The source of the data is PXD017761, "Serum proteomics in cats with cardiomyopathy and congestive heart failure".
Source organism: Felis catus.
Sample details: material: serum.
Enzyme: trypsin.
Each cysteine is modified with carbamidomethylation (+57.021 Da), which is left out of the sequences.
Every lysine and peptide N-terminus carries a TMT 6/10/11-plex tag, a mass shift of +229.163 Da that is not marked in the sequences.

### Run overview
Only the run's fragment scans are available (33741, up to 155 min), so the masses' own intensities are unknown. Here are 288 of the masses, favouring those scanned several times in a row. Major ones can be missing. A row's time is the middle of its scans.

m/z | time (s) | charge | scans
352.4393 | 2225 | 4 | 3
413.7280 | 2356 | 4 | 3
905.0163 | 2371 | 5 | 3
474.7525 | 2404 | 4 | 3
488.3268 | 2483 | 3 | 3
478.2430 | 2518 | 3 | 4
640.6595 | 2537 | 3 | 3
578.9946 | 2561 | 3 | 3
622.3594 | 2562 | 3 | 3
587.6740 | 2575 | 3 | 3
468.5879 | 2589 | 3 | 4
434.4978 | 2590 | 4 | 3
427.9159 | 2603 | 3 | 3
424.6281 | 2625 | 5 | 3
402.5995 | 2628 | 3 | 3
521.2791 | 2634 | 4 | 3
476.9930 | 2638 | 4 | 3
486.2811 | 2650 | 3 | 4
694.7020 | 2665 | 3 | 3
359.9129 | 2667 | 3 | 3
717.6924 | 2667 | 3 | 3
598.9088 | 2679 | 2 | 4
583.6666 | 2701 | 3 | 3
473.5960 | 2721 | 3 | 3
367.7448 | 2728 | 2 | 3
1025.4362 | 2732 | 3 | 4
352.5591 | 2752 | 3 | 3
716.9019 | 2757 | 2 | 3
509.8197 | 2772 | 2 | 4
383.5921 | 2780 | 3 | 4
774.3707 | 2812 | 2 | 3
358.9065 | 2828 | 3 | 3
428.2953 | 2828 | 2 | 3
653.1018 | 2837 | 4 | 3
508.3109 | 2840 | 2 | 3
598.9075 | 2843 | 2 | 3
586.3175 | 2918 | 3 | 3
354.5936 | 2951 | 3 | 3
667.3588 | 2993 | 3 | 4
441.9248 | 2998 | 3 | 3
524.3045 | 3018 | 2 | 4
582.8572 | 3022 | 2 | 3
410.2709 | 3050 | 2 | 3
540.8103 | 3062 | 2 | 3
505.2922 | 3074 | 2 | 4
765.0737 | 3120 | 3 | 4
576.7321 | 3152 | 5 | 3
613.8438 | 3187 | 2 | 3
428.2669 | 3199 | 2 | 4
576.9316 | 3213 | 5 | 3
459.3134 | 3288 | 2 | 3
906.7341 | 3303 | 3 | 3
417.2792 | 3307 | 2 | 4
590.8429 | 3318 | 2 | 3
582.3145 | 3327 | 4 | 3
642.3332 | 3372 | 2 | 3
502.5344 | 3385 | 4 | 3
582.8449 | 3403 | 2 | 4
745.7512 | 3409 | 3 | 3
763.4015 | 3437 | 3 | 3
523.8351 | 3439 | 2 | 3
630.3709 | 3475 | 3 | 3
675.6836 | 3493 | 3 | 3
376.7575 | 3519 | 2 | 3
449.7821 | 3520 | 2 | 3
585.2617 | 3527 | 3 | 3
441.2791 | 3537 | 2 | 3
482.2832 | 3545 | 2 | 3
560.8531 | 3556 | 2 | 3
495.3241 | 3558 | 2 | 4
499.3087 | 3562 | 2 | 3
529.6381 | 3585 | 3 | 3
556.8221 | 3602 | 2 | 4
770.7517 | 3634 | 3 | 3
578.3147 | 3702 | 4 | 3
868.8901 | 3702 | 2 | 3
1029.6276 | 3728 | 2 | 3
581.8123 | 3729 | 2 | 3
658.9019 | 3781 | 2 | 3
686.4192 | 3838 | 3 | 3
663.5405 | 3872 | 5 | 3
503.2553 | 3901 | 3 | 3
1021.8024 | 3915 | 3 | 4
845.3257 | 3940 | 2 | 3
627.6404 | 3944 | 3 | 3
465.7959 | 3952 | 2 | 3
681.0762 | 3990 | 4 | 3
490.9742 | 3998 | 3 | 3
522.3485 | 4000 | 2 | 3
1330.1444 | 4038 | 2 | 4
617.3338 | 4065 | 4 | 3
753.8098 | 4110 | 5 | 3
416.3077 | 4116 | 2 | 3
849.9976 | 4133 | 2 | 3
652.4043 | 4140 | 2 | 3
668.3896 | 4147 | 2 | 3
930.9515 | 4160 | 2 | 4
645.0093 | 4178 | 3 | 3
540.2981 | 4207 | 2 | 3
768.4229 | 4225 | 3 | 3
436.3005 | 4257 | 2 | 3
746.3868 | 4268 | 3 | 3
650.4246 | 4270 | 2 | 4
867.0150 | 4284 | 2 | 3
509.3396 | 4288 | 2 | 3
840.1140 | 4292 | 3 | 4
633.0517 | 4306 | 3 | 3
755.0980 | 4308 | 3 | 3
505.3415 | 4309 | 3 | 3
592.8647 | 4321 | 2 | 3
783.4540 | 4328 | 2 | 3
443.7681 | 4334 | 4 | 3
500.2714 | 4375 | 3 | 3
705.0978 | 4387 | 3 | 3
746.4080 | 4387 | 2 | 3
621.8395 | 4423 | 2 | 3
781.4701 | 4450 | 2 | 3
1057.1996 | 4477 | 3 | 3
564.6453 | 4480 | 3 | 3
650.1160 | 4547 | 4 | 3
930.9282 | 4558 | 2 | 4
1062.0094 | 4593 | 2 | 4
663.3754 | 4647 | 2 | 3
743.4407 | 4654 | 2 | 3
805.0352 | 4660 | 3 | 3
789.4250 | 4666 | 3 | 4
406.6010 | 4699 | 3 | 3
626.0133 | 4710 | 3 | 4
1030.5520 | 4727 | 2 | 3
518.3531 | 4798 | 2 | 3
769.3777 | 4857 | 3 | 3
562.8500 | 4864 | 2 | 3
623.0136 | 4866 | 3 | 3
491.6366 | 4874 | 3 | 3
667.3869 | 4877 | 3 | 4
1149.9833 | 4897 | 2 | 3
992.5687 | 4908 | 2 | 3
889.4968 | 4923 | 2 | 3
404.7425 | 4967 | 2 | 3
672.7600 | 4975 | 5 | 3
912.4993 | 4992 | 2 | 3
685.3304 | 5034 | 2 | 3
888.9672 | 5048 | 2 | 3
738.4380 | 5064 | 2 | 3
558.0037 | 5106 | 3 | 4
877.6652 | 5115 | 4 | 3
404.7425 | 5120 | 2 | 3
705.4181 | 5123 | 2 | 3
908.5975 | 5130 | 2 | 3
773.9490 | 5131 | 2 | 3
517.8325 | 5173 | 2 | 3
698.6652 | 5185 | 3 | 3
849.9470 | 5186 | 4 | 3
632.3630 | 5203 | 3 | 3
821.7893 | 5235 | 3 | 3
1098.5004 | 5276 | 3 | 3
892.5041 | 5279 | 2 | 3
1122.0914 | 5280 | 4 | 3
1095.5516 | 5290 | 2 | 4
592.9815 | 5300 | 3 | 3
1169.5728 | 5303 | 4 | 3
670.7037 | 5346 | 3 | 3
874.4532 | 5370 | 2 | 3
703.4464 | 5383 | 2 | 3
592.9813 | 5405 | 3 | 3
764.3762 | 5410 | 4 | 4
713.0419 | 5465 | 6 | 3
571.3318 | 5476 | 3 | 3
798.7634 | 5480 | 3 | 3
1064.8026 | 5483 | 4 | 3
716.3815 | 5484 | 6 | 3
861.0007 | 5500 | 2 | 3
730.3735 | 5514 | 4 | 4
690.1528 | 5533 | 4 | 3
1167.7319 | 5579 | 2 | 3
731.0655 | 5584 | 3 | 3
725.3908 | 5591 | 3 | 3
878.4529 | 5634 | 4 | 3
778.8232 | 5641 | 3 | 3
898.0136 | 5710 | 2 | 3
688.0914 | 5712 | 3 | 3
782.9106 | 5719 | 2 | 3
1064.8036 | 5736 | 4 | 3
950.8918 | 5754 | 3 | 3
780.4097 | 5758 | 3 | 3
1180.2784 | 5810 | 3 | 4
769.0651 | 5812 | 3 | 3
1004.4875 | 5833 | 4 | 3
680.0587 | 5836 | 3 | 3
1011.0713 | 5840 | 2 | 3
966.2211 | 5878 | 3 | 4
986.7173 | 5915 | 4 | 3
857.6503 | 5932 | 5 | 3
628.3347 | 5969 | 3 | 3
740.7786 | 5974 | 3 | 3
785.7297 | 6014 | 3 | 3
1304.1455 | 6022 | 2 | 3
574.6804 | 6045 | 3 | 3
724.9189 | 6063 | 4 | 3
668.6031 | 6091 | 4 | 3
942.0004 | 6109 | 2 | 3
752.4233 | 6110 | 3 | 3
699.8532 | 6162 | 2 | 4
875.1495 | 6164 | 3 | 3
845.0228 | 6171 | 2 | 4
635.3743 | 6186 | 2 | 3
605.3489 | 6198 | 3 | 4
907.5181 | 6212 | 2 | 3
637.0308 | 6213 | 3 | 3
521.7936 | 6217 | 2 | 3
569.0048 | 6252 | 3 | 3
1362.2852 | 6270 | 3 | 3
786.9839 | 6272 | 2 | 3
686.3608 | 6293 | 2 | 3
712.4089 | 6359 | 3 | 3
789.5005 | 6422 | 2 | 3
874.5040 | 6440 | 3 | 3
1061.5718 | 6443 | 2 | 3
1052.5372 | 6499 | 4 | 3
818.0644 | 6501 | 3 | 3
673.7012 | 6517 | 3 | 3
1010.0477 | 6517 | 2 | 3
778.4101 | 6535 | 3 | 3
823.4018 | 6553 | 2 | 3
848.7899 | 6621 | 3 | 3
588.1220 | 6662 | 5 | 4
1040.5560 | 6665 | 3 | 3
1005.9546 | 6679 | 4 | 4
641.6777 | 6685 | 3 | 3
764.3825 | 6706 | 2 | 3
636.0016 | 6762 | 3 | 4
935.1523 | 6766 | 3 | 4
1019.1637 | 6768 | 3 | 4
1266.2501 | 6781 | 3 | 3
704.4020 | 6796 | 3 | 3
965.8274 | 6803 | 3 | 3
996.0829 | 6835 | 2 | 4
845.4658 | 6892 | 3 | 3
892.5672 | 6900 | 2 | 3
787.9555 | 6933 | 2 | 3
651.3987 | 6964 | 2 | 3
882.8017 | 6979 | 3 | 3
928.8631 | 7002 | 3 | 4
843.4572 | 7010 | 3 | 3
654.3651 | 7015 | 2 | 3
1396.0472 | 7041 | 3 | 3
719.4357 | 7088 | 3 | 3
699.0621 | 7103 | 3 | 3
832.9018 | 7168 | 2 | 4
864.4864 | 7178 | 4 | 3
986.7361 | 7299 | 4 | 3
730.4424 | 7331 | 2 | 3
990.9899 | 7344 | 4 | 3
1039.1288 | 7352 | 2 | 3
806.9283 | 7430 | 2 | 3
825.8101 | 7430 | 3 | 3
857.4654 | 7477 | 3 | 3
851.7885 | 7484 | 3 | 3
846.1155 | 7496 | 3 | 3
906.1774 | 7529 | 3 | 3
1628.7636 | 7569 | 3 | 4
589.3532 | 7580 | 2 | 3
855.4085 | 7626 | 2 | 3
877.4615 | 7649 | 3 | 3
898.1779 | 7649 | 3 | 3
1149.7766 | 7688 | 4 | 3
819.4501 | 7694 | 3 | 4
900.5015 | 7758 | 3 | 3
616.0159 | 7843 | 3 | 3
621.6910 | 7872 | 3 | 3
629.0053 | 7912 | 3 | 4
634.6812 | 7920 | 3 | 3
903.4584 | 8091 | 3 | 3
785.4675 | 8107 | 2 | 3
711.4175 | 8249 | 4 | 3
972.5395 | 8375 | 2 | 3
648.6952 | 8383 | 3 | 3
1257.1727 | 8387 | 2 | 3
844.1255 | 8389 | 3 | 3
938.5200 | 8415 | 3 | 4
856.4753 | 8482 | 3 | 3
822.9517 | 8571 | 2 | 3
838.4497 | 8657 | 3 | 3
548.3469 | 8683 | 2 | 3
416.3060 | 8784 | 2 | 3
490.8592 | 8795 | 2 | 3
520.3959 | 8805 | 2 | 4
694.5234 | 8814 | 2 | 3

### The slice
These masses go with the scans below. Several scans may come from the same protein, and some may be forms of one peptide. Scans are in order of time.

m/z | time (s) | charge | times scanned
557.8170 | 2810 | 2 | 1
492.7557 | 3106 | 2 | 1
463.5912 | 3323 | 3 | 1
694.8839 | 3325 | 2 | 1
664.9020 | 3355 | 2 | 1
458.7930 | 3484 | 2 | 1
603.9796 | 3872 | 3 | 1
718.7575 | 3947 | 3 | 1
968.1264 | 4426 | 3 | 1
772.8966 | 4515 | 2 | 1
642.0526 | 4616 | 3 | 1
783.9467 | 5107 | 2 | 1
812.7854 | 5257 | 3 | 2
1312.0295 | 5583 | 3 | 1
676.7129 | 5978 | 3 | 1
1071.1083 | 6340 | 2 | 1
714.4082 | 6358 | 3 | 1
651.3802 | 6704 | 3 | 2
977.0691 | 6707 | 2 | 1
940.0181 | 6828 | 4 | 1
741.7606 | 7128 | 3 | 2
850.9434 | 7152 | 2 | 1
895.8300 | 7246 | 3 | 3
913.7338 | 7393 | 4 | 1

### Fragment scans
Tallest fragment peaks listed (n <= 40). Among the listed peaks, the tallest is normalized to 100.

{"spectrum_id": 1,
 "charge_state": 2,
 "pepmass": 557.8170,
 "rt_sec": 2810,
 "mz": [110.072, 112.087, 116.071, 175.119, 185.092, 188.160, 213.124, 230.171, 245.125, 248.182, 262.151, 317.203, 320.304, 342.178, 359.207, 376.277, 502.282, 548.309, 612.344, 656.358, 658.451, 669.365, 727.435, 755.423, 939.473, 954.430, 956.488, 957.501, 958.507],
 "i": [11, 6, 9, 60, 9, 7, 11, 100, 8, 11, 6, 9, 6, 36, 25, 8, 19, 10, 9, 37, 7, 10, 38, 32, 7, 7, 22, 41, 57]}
Peak labels:
- 112.087: imm(R-NH3)
- 175.119: y1
- 185.092: internal PS
- 230.171: cleaved tag
- 245.125: y2-NH3
- 262.151: y2
- 342.178: y3-NH3
- 359.207: y3
- 502.282: b3
- 548.309: prec-H2O(2+)
- 612.344: y6
- 656.358: b5
- 669.365: y7
- 727.435: a6
- 755.423: b6
Call: QSGPGVPSR as its M+1 isotope
Assignment confidence: very strong, 98%

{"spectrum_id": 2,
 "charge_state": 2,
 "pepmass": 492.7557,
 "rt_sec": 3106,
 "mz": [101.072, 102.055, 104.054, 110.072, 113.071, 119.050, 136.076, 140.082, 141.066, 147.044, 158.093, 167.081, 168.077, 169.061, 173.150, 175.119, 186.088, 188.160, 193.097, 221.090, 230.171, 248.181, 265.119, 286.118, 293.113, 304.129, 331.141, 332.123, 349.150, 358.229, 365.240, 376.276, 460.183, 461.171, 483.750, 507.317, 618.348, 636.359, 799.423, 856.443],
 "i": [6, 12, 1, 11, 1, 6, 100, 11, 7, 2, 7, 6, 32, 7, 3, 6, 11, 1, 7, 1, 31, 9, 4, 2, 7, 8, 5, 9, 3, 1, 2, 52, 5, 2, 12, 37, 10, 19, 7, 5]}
Peak labels: nothing assigned
Call: no confident match

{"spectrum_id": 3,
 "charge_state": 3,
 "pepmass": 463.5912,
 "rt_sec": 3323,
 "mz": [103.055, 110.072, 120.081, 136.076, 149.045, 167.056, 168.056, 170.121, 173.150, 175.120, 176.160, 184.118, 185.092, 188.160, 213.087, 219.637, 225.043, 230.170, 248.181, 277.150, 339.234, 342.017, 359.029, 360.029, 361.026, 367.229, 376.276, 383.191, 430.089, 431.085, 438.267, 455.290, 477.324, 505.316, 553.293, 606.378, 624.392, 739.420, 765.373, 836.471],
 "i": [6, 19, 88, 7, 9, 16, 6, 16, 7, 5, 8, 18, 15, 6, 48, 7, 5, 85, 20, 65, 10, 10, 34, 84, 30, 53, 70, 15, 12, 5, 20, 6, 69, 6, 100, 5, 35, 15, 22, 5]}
Peak labels:
- 110.072: imm(H)
- 120.081: imm(F)
- 184.118: b1(2+)
- 185.092: internal DP-CO
- 213.087: internal DP
- 219.637: b2(2+)
- 230.170: cleaved tag
- 277.150: b3(2+)
- 339.234: a1
- 367.229: b1
- 376.276: y1
- 383.191: b5(2+)
- 438.267: b2
- 477.324: y2
- 553.293: b3
- 606.378: y3-H2O
- 624.392: y3
- 739.420: y4
- 765.373: b5
- 836.471: y5
Call: HADPDFTK
Assignment confidence: very strong, 99%

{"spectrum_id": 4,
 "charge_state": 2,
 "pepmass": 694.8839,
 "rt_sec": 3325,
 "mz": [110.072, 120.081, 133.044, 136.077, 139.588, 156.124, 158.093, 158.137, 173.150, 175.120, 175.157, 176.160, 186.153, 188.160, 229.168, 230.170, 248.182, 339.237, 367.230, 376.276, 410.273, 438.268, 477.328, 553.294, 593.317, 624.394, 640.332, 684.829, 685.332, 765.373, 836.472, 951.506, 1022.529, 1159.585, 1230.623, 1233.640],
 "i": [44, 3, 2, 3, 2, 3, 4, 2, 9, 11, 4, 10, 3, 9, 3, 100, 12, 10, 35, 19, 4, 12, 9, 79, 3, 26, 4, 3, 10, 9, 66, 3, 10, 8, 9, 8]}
The same neutral mass as scan 3, in a different charge state and at about the same time. Shared peaks include that scan's b1, b2, b3, b5, y1, y2, y3 and y5.
Peak labels:
- 110.072: imm(H)
- 120.081: imm(F)
- 230.170: cleaved tag
- 339.237: a1
- 367.230: b1
- 376.276: y1
- 410.273: a2
- 438.268: b2
- 477.328: y2
- 553.294: b3
- 624.394: y3
- 765.373: b5
- 836.472: y5
- 951.506: y6
- 1022.529: y7
Call: HADPDFTK
Assignment confidence: very strong, 99%

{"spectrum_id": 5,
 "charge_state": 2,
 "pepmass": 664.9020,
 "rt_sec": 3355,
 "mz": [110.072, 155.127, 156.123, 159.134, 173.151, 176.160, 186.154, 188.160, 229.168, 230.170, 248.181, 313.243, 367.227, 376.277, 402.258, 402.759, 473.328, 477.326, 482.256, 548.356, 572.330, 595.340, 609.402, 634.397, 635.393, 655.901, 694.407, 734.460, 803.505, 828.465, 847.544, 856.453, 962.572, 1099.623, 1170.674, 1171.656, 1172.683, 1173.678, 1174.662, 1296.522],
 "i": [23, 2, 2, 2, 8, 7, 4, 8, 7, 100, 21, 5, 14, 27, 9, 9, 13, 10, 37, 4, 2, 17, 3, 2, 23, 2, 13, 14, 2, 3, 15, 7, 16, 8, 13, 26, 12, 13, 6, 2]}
Peak labels:
- 110.072: imm(H)
- 230.170: cleaved tag
- 367.227: b1
- 376.277: y1
- 477.326: y2
- 482.256: b2
- 548.356: y3
- 595.340: b3
- 635.393: y4
- 655.901: prec-H2O(2+)
- 694.407: b4
- 734.460: y5
- 847.544: y6
- 962.572: y7
Call: HDLVSATK
Assignment confidence: very strong, 99%

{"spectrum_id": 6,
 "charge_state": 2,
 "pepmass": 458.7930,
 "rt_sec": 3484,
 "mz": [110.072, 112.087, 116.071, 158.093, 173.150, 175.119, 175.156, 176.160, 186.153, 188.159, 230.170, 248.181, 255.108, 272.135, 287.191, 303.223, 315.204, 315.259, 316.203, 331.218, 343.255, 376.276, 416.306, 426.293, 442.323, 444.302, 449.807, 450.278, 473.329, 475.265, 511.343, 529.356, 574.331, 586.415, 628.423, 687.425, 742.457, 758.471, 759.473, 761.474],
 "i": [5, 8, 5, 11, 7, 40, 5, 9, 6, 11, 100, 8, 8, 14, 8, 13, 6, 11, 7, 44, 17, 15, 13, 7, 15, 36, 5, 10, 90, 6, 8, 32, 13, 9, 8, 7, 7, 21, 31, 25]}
Peak labels:
- 112.087: imm(R-NH3)
- 158.093: y1-NH3
- 175.119: y1
- 230.170: cleaved tag
- 315.259: a1
- 343.255: b1
- 442.323: b2
- 450.278: prec-NH3(2+)
- 475.265: y5
- 511.343: b3-H2O
- 529.356: b3
- 574.331: y6
Call: LVSGVGR
Assignment confidence: weak, 45%

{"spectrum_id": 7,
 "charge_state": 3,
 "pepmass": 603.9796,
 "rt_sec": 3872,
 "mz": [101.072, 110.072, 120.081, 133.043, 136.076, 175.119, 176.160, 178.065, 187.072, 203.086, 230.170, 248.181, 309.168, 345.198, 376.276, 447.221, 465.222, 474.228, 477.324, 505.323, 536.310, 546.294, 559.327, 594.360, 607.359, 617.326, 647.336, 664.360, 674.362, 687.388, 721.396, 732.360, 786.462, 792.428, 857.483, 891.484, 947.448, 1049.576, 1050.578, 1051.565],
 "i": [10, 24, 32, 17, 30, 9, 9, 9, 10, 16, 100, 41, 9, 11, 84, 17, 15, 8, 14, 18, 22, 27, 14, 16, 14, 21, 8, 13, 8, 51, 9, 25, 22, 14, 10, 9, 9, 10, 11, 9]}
Peak labels:
- 101.072: imm(Q)
- 133.043: imm(C(cam))
- 230.170: cleaved tag
- 376.276: y1
- 536.310: y2
- 559.327: b3
- 647.336: y3-NH3
- 664.360: y3
- 687.388: b5
- 786.462: b6
- 857.483: b7
Call: LESAGVAECQCK
Assignment confidence: very strong, 99%

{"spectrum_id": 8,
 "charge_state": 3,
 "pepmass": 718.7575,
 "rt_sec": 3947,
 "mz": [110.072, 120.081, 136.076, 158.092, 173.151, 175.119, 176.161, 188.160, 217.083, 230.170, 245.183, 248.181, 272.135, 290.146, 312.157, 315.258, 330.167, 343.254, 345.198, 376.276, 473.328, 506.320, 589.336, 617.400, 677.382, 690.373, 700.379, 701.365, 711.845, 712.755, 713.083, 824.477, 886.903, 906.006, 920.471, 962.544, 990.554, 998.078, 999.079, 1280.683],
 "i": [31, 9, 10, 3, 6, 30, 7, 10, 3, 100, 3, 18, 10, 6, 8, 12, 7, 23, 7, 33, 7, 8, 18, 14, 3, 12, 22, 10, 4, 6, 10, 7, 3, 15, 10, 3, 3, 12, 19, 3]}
Peak labels:
- 136.076: imm(Y)
- 230.170: cleaved tag
- 315.258: a1
- 343.254: b1
- 376.276: y1
- 506.320: b2
- 617.400: y7(2+)
- 677.382: b4
- 712.755: prec-NH3(3+)
- 713.083: prec-NH3(3+) 13C
- 824.477: y11(2+)
- 906.006: y12(2+)
- 920.471: b6
Call: IYGNQDTSAQLKK as its M+1 isotope
Assignment confidence: moderate, 80%

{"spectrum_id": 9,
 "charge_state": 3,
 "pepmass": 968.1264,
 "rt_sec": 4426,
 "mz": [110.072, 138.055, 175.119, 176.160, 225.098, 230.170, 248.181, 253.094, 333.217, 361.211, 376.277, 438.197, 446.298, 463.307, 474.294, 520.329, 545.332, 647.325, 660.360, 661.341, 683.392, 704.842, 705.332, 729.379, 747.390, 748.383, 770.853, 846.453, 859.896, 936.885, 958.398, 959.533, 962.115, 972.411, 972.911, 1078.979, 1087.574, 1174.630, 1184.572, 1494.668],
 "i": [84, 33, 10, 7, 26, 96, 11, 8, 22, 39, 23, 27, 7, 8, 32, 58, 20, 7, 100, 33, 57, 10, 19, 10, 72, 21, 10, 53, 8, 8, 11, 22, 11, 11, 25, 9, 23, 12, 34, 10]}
Peak labels:
- 110.072: imm(H)
- 225.098: internal HS
- 230.170: cleaved tag
- 253.094: internal DH
- 333.217: a1
- 361.211: b1
- 376.277: y1
- 438.197: internal PPQD
- 446.298: a2
- 463.307: y2
- 474.294: b2
- 520.329: y3
- 545.332: b3
- 660.360: b4
- 683.392: y4
- 704.842: b11(2+)
- 729.379: b5-H2O
- 747.390: b5
- 846.453: y5
- 859.896: y13(2+)
- 936.885: b15(2+)
- 959.533: y6
- 962.115: prec-H2O(3+)
- 972.411: b16(2+)
- 972.911: y15-NH3(2+)
- 1174.630: y9
- 1184.572: b9
- 1494.668: y11
Call: MLADSPPQDHSCCSGALYYGSK
Assignment confidence: very strong, 99%

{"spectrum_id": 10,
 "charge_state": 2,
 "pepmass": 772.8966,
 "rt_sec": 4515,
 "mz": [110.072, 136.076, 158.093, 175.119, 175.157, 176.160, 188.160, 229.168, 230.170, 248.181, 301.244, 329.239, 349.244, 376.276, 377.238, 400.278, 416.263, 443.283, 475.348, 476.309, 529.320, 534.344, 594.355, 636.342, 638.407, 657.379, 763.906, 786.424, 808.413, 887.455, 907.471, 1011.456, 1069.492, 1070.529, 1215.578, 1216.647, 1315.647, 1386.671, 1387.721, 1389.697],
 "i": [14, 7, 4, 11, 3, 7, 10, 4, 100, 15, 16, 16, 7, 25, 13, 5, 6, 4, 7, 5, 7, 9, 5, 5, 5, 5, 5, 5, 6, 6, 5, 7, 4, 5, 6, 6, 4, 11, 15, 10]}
Peak labels:
- 230.170: cleaved tag
- 349.244: a1
- 376.276: y1
- 377.238: b1
- 476.309: b2
- 534.344: y3
- 636.342: b3
- 1011.456: b6
- 1069.492: y7
Call: FVCMEDSAK
Assignment confidence: very strong, 99%
Likely interfering peptide: VNVDEVGGEALGR, charge 2, m/z 772.42; its peaks: y1 175.119, y4 416.263, b2 443.283, b4 657.379, b5 786.424, y9 887.455

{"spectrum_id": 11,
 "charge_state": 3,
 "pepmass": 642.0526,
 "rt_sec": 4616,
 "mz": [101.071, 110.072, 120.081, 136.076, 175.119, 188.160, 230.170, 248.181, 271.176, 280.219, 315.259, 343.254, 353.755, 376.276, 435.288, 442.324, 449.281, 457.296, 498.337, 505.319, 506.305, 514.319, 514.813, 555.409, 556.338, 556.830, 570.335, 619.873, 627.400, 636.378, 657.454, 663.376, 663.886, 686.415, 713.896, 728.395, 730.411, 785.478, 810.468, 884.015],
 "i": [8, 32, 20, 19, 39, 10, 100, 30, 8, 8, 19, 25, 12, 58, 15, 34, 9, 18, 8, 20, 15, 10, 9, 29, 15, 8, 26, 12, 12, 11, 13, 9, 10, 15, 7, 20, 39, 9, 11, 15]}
Peak labels:
- 101.071: imm(Q)
- 120.081: imm(F)
- 136.076: imm(Y)
- 175.119: y1
- 230.170: cleaved tag
- 271.176: y2-NH3
- 449.281: b3(2+)
- 498.337: y4
- 506.305: b4(2+)
- 570.335: b5(2+)
- 619.873: b6(2+)
- 636.378: prec-NH3(3+)
- 663.376: b7(2+)
- 686.415: y6
- 713.896: b8(2+)
- 785.478: y7
- 810.468: b10-NH3(2+)
Call: KFYNQVSTPLLR
Assignment confidence: very strong, 99%

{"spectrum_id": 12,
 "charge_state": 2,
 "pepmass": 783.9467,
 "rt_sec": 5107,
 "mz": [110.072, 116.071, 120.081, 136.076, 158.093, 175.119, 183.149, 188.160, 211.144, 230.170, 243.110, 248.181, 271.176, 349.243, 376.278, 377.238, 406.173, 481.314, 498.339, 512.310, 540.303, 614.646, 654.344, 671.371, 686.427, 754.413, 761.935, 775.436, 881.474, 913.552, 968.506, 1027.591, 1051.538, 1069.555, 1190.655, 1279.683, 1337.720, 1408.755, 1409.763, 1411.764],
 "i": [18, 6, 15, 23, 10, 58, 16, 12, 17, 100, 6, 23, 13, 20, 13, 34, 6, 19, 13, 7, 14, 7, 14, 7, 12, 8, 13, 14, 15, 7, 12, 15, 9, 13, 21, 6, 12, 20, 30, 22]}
Relative to scan 11, this peptide measures about 357.26 Da lighter. Recurring here: scan 11's y1, y4 and y6.
Peak labels:
- 120.081: imm(F)
- 136.076: imm(Y)
- 158.093: y1-NH3
- 175.119: y1
- 183.149: internal PL-CO
- 211.144: internal PL
- 230.170: cleaved tag
- 243.110: internal NQ
- 271.176: y2-NH3
- 349.243: a1
- 377.238: b1
- 406.173: internal YNQ
- 481.314: y4-NH3
- 498.339: y4
- 512.310: a2
- 540.303: b2
- 654.344: b3
- 686.427: y6
- 775.436: prec-NH3(2+)
- 881.474: b5
- 913.552: y8
- 968.506: b6
- 1027.591: y9
- 1051.538: b7-H2O
- 1069.555: b7
- 1190.655: y10
- 1279.683: b9
Call: FYNQVSTPLLR
Assignment confidence: very strong, 99%

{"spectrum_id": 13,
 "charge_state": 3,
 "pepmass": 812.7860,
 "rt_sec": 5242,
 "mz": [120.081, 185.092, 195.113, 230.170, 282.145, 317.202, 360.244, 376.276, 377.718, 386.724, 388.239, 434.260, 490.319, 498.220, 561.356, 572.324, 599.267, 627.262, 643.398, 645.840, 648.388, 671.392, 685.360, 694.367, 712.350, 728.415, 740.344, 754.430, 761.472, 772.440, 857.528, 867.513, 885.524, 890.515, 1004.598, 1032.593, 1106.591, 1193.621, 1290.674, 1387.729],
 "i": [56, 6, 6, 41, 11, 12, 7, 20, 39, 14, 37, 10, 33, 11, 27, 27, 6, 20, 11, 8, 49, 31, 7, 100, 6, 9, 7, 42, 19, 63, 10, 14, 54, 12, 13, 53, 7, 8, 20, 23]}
Peak labels:
- 120.081: imm(F)
- 230.170: cleaved tag
- 317.202: b1
- 360.244: a2
- 376.276: y1
- 388.239: b2
- 572.324: b4
- 728.415: y10(2+)
Call: SASPHRNAYRTEFQALK as its M+2 isotope
Assignment confidence: moderate, 80%

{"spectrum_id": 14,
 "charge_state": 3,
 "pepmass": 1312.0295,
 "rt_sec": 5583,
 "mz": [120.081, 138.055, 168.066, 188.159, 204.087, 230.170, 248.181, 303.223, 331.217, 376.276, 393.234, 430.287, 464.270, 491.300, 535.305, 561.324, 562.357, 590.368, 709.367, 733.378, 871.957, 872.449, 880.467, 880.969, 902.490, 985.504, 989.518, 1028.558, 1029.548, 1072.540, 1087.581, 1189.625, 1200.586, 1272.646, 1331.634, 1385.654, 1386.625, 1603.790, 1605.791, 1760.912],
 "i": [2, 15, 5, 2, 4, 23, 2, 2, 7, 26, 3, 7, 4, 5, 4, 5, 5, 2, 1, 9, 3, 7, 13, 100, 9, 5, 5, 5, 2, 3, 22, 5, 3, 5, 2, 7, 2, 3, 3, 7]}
Peak labels:
- 120.081: imm(F)
- 230.170: cleaved tag
- 376.276: y1
- 491.300: y2
- 590.368: y3
- 871.957: y14-H2O(2+)
- 872.449: y14-NH3(2+)
- 880.969: y14(2+)
- 1087.581: b15(2+)
- 1760.912: y14
Call: RAKDENGAICTTEIRPFEPGSSRPSEVN[Deamidated]K
Assignment confidence: weak, 60%

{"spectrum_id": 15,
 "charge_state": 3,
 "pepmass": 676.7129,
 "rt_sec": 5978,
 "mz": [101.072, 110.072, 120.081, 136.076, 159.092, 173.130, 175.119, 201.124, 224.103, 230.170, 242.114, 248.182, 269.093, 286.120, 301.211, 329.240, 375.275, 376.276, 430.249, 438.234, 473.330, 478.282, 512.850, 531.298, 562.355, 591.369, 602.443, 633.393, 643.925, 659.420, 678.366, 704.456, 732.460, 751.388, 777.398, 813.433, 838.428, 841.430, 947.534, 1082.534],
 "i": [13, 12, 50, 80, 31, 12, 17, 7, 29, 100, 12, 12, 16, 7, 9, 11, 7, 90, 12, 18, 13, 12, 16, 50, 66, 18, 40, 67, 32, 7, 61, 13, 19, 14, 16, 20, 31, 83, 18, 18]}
Peak labels:
- 120.081: imm(F)
- 136.076: imm(Y)
- 159.092: imm(W)
- 173.130: internal TV-CO
- 201.124: internal TV
- 224.103: internal PSG-H2O
- 230.170: cleaved tag
- 242.114: internal PSG
- 329.240: b1
- 376.276: y1
- 531.298: b3
- 562.355: y2
- 633.393: y3
- 678.366: b4
- 732.460: y4
- 813.433: a5
- 841.430: b5
- 1082.534: b8
Call: VSDFYPSGLTVAWK
Assignment confidence: very strong, 99%

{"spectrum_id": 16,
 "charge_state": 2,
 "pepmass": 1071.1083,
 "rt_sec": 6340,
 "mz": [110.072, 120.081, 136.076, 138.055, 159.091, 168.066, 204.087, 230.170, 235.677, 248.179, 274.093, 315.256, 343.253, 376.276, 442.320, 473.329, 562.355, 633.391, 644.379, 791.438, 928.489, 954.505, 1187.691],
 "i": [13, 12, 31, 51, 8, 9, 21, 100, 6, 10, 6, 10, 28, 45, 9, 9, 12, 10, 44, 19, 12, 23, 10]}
Against scan 15, the neutral mass is about 113.09 Da heavier. Recurring here: scan 15's y1, y2 and y3. Shifted by that mass: that scan's b1 to 442.320 (b2 here), b3 to 644.379 (b4 here), b4 to 791.438 (b5 here), b5 to 954.505 (b6 here).
Peak labels:
- 120.081: imm(F)
- 136.076: imm(Y)
- 159.091: imm(W)
- 230.170: cleaved tag
- 315.256: a1
- 343.253: b1
- 376.276: y1
- 442.320: b2
- 562.355: y2
- 633.391: y3
- 644.379: b4
- 791.438: b5
- 954.505: b6
- 1187.691: y9
Call: LVSDFYPSGLTVAWK
Assignment confidence: very strong, 99%

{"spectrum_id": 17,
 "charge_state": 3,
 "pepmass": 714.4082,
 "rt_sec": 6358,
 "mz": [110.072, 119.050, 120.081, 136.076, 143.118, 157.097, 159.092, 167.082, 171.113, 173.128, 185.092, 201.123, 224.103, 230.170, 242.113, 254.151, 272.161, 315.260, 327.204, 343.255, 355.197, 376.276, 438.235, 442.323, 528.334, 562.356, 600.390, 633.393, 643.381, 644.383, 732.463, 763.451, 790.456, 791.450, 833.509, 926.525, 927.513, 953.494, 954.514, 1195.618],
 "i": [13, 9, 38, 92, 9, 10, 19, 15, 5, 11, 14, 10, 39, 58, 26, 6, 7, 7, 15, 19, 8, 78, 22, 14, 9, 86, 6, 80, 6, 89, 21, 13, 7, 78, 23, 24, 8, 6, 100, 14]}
Same neutral mass as scan 16, in a different charge state and at about the same time. Recurring here: that scan's b1, b2, b4, b5, b6, y1, y2 and y3.
Peak labels:
- 120.081: imm(F)
- 136.076: imm(Y)
- 143.118: internal GL-CO
- 157.097: internal PS-CO
- 159.092: imm(W)
- 167.082: internal PS-H2O
- 171.113: internal GL
- 173.128: internal TV-CO
- 185.092: internal PS
- 201.123: internal TV
- 224.103: internal PSG-H2O
- 230.170: cleaved tag
- 242.113: internal PSG
- 254.151: internal GLT-H2O
- 272.161: internal GLT
- 315.260: a1
- 343.255: b1
- 355.197: internal PSGL
- 376.276: y1
- 442.323: b2
- 562.356: y2
- 633.393: y3
- 644.383: b4
- 732.463: y4
- 763.451: a5
- 791.450: b5
- 833.509: y5
- 926.525: a6
- 954.514: b6
- 1195.618: b9
Call: LVSDFYPSGLTVAWK
Assignment confidence: very strong, 99%

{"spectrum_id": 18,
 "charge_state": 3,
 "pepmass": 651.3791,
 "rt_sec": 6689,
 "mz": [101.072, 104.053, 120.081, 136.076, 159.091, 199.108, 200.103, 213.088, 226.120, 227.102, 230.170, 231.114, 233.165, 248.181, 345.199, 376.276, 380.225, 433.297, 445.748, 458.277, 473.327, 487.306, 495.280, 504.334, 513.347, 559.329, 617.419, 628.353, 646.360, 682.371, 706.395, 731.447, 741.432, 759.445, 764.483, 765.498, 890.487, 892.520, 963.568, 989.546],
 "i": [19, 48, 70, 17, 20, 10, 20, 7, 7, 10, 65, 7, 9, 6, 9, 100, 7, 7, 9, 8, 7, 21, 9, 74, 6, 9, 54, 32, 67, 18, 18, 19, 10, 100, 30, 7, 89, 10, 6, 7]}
Peak labels:
- 101.072: imm(Q)
- 104.053: imm(M)
- 120.081: imm(F)
- 200.103: internal AQ
- 230.170: cleaved tag
- 231.114: internal MV
- 345.199: b1
- 376.276: y1
- 458.277: b2
- 487.306: y2-NH3
- 504.334: y2
- 559.329: b3
- 617.419: y3
- 628.353: b4-H2O
- 646.360: b4
- 731.447: a5
- 741.432: b5-H2O
- 759.445: b5
- 764.483: y4
- 890.487: b6
- 989.546: b7
Call: DITSIMVAQFLQK
Assignment confidence: strong, 90%

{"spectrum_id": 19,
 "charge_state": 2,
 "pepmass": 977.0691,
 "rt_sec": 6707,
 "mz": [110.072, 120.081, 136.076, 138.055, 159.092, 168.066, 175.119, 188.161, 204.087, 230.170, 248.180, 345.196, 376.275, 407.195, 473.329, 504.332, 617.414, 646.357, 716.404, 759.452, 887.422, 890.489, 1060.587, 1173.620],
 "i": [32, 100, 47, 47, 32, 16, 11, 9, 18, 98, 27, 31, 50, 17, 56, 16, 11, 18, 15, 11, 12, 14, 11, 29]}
Peak labels:
- 120.081: imm(F)
- 230.170: cleaved tag
- 345.196: b1
- 376.275: y1
- 504.332: y2
- 617.414: y3
- 646.357: b4
- 759.452: b5
- 890.489: b6
- 1060.587: b8
Call: DITSIMVAQFLQK as its M+1 isotope
Assignment confidence: very strong, 98%

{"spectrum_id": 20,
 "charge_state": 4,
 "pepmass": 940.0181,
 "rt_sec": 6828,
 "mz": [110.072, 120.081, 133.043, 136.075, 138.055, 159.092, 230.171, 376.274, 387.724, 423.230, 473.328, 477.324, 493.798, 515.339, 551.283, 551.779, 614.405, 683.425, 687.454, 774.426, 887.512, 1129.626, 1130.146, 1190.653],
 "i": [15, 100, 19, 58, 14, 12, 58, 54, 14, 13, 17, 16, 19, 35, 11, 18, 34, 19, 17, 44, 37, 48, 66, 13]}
Peak labels:
- 120.081: imm(F)
- 133.043: imm(C(cam))
- 136.075: imm(Y)
- 159.092: imm(W)
- 230.171: cleaved tag
- 376.274: y1
- 477.324: y2
- 515.339: b3
- 614.405: b4
- 687.454: y4
- 774.426: b5
- 887.512: b6
- 1129.626: y17(2+)
Call: ATLVCLVSDFYPSGLTVAWKEDGTPITK as its M+1 isotope
Assignment confidence: strong, 90%

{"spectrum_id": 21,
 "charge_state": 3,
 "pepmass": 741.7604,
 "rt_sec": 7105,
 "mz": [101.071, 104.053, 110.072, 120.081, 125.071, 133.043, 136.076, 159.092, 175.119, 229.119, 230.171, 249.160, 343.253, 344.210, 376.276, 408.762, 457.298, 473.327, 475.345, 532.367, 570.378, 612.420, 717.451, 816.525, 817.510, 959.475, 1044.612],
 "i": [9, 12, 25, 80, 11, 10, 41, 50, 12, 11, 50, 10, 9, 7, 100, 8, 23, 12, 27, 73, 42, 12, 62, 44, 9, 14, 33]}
Peak labels:
- 104.053: imm(M)
- 120.081: imm(F)
- 159.092: imm(W)
- 229.119: internal ID
- 230.171: cleaved tag
- 344.210: b1
- 376.276: y1
- 457.298: b2
- 475.345: y2
- 532.367: y3
- 570.378: b3
- 717.451: b4
- 816.525: b5
Call: NILFVIDVSGSMWGVK
Assignment confidence: very strong, 99%

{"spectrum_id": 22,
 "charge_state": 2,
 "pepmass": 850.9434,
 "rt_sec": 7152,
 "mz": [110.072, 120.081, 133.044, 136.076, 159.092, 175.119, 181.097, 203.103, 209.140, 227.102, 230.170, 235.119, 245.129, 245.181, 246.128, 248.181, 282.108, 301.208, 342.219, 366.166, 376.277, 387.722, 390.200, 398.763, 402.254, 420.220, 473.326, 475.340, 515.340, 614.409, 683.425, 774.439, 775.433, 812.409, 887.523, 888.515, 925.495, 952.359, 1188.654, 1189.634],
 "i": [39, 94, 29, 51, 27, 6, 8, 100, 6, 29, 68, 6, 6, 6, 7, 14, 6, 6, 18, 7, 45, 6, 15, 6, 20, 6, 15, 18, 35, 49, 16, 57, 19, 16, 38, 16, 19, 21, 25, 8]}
Peak labels:
- 120.081: imm(F)
- 133.044: imm(C(cam))
- 136.076: imm(Y)
- 203.103: y2
- 230.170: cleaved tag
- 301.208: b1
- 366.166: y3
- 402.254: b2
- 515.340: b3
- 614.409: b4
- 774.439: b5
- 887.523: b6
- 1188.654: b9
Call: ATLVCLVSDFYPS
Assignment confidence: very strong, 99%

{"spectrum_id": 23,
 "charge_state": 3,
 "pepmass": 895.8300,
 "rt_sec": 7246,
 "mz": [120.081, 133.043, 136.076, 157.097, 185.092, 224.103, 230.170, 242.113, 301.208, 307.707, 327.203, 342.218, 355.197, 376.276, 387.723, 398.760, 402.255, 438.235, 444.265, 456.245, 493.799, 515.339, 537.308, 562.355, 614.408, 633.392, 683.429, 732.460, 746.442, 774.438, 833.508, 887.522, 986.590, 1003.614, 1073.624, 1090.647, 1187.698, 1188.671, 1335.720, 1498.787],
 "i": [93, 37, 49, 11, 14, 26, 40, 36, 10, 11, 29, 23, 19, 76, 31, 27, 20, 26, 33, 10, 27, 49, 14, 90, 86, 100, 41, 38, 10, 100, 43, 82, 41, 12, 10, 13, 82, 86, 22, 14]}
Against scan 17, the neutral mass is about 544.27 Da heavier. The peaks in common include scan 17's y1, y2, y3, y4 and y5. Shifted by that mass: that scan's b1 to 887.522 (b6 here), b2 to 986.590 (b7 here), b5 to 1335.720 (b10 here), b6 to 1498.787 (b11 here).
Peak labels:
- 120.081: imm(F)
- 133.043: imm(C(cam))
- 136.076: imm(Y)
- 157.097: internal PS-CO
- 185.092: internal PS
- 224.103: internal PSG-H2O
- 230.170: cleaved tag
- 242.113: internal PSG
- 301.208: b1
- 355.197: internal PSGL
- 376.276: y1
- 402.255: b2
- 456.245: internal PSGLT
- 493.799: y7-NH3(2+)
- 515.339: b3
- 562.355: y2
- 614.408: b4
- 633.392: y3
- 732.460: y4
- 746.442: a5
- 774.438: b5
- 833.508: y5
- 887.522: b6
- 986.590: b7
- 1003.614: y7
- 1073.624: b8
- 1090.647: y8
- 1187.698: y9
- 1335.720: b10
- 1498.787: b11
Call: ATLVCLVSDFYPSGLTVAWK
Assignment confidence: very strong, 99%

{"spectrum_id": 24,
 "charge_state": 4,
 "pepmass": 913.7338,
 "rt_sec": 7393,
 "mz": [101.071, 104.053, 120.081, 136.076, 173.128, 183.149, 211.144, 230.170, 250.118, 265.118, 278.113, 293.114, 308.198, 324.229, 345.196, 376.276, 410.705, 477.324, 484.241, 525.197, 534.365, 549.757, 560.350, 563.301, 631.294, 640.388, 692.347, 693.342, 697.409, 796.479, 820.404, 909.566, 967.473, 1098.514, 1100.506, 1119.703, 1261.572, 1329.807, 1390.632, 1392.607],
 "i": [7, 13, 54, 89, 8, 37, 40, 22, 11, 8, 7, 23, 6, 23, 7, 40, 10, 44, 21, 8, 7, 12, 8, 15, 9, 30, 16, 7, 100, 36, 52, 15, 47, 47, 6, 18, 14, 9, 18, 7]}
Peak labels:
- 101.071: imm(Q)
- 104.053: imm(M)
- 120.081: imm(F)
- 136.076: imm(Y)
- 183.149: internal PL-CO
- 211.144: internal PL
- 230.170: cleaved tag
- 250.118: internal NY-CO
- 265.118: internal YT
- 278.113: internal NY
- 293.114: internal YE
- 345.196: b1
- 376.276: y1
- 477.324: y2
- 563.301: b3
- 640.388: y3
- 697.409: y4
- 796.479: y5
- 909.566: y6
Call: DFADRFM[Oxidation]YEYSINYGQAPLTLLVGYTK as its M+2 isotope
Assignment confidence: moderate, 75%
Could also be: DFADRFM[Oxidation]YEYSIN[Deamidated]YGQAPLTLLVGYTK as its M+1 isotope (very weak, 5%)
Either deamidation, or the instrument picked a heavier isotope.

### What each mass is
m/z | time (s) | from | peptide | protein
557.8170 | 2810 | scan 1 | QSGPGVPSR as its M+1 isotope | Ig lambda variable (A0A291NHC3)
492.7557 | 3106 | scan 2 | unknown | -
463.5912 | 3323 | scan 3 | HADPDFTK | ITIH2
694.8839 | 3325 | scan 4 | HADPDFTK | ITIH2
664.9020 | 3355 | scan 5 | HDLVSATK | ITIH2
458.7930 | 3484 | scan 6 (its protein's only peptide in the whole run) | LVSGVGR (only a guess) | Uncharacterized protein (A0ABI7XLC3), if the peptide is right (rests on one peptide)
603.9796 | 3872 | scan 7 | LESAGVAECQCK | F12
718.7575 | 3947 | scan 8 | IYGNQDTSAQLKK as its M+1 isotope (uncertain) | ITIH2, if the peptide is right
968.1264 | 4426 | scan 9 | MLADSPPQDHSCCSGALYYGSK | ITIH2
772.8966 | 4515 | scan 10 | FVCMEDSAK | Albumin domain-containing protein (A0ABI7XF01)
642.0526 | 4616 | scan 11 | KFYNQVSTPLLR | ITIH2
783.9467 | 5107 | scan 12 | FYNQVSTPLLR | ITIH2
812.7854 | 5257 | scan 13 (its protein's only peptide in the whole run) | SASPHRNAYRTEFQALK as its M+2 isotope (uncertain) | PPP1R9A, if the peptide is right (rests on one peptide)
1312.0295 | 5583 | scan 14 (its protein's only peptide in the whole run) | RAKDENGAICTTEIRPFEPGSSRPSEVN[Deamidated]K (uncertain) | HIVEP1, if the peptide is right (rests on one peptide)
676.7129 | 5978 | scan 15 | VSDFYPSGLTVAWK | Ig lambda variable (A0A291NHC3)
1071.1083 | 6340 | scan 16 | LVSDFYPSGLTVAWK | Ig lambda variable (A0A291NHC3)
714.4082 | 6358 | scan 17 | LVSDFYPSGLTVAWK | Ig lambda variable (A0A291NHC3)
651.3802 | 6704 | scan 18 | DITSIMVAQFLQK | Albumin domain-containing protein (A0ABI7XF01)
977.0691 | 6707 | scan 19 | DITSIMVAQFLQK as its M+1 isotope | Albumin domain-containing protein (A0ABI7XF01)
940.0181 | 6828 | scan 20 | ATLVCLVSDFYPSGLTVAWKEDGTPITK as its M+1 isotope | Ig lambda variable (A0A291NHC3)
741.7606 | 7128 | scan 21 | NILFVIDVSGSMWGVK | ITIH2
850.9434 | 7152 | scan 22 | ATLVCLVSDFYPS | Ig lambda variable (A0A291NHC3)
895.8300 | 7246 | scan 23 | ATLVCLVSDFYPSGLTVAWK | Ig lambda variable (A0A291NHC3)
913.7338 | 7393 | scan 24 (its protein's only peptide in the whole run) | DFADRFM[Oxidation]YEYSINYGQAPLTLLVGYTK as its M+2 isotope (uncertain) | GC of Bos taurus, a contaminant (rests on one peptide)

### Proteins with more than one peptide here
- Scans 1, 15, 16, 17, 20, 22 and 23: 6 peptides of Ig lambda variable (A0A291NHC3). These scans cover residues 78-86 and 159-186 of its 197 residues.
- Scans 3, 4, 5, 9, 11, 12 and 21: 6 peptides of Inter-alpha-trypsin inhibitor heavy chain 2 (ITIH2, A0ABI7Y5K4). These scans cover residues 310-325, 360-367, 488-499, 574-581 and 639-660 of its 946 residues. Scan 8 may belong here too.
- Scans 10, 18 and 19: 2 peptides of Albumin domain-containing protein (LOC101095098, A0ABI7XF01). These scans cover residues 45-57 and 473-481 of its 614 residues.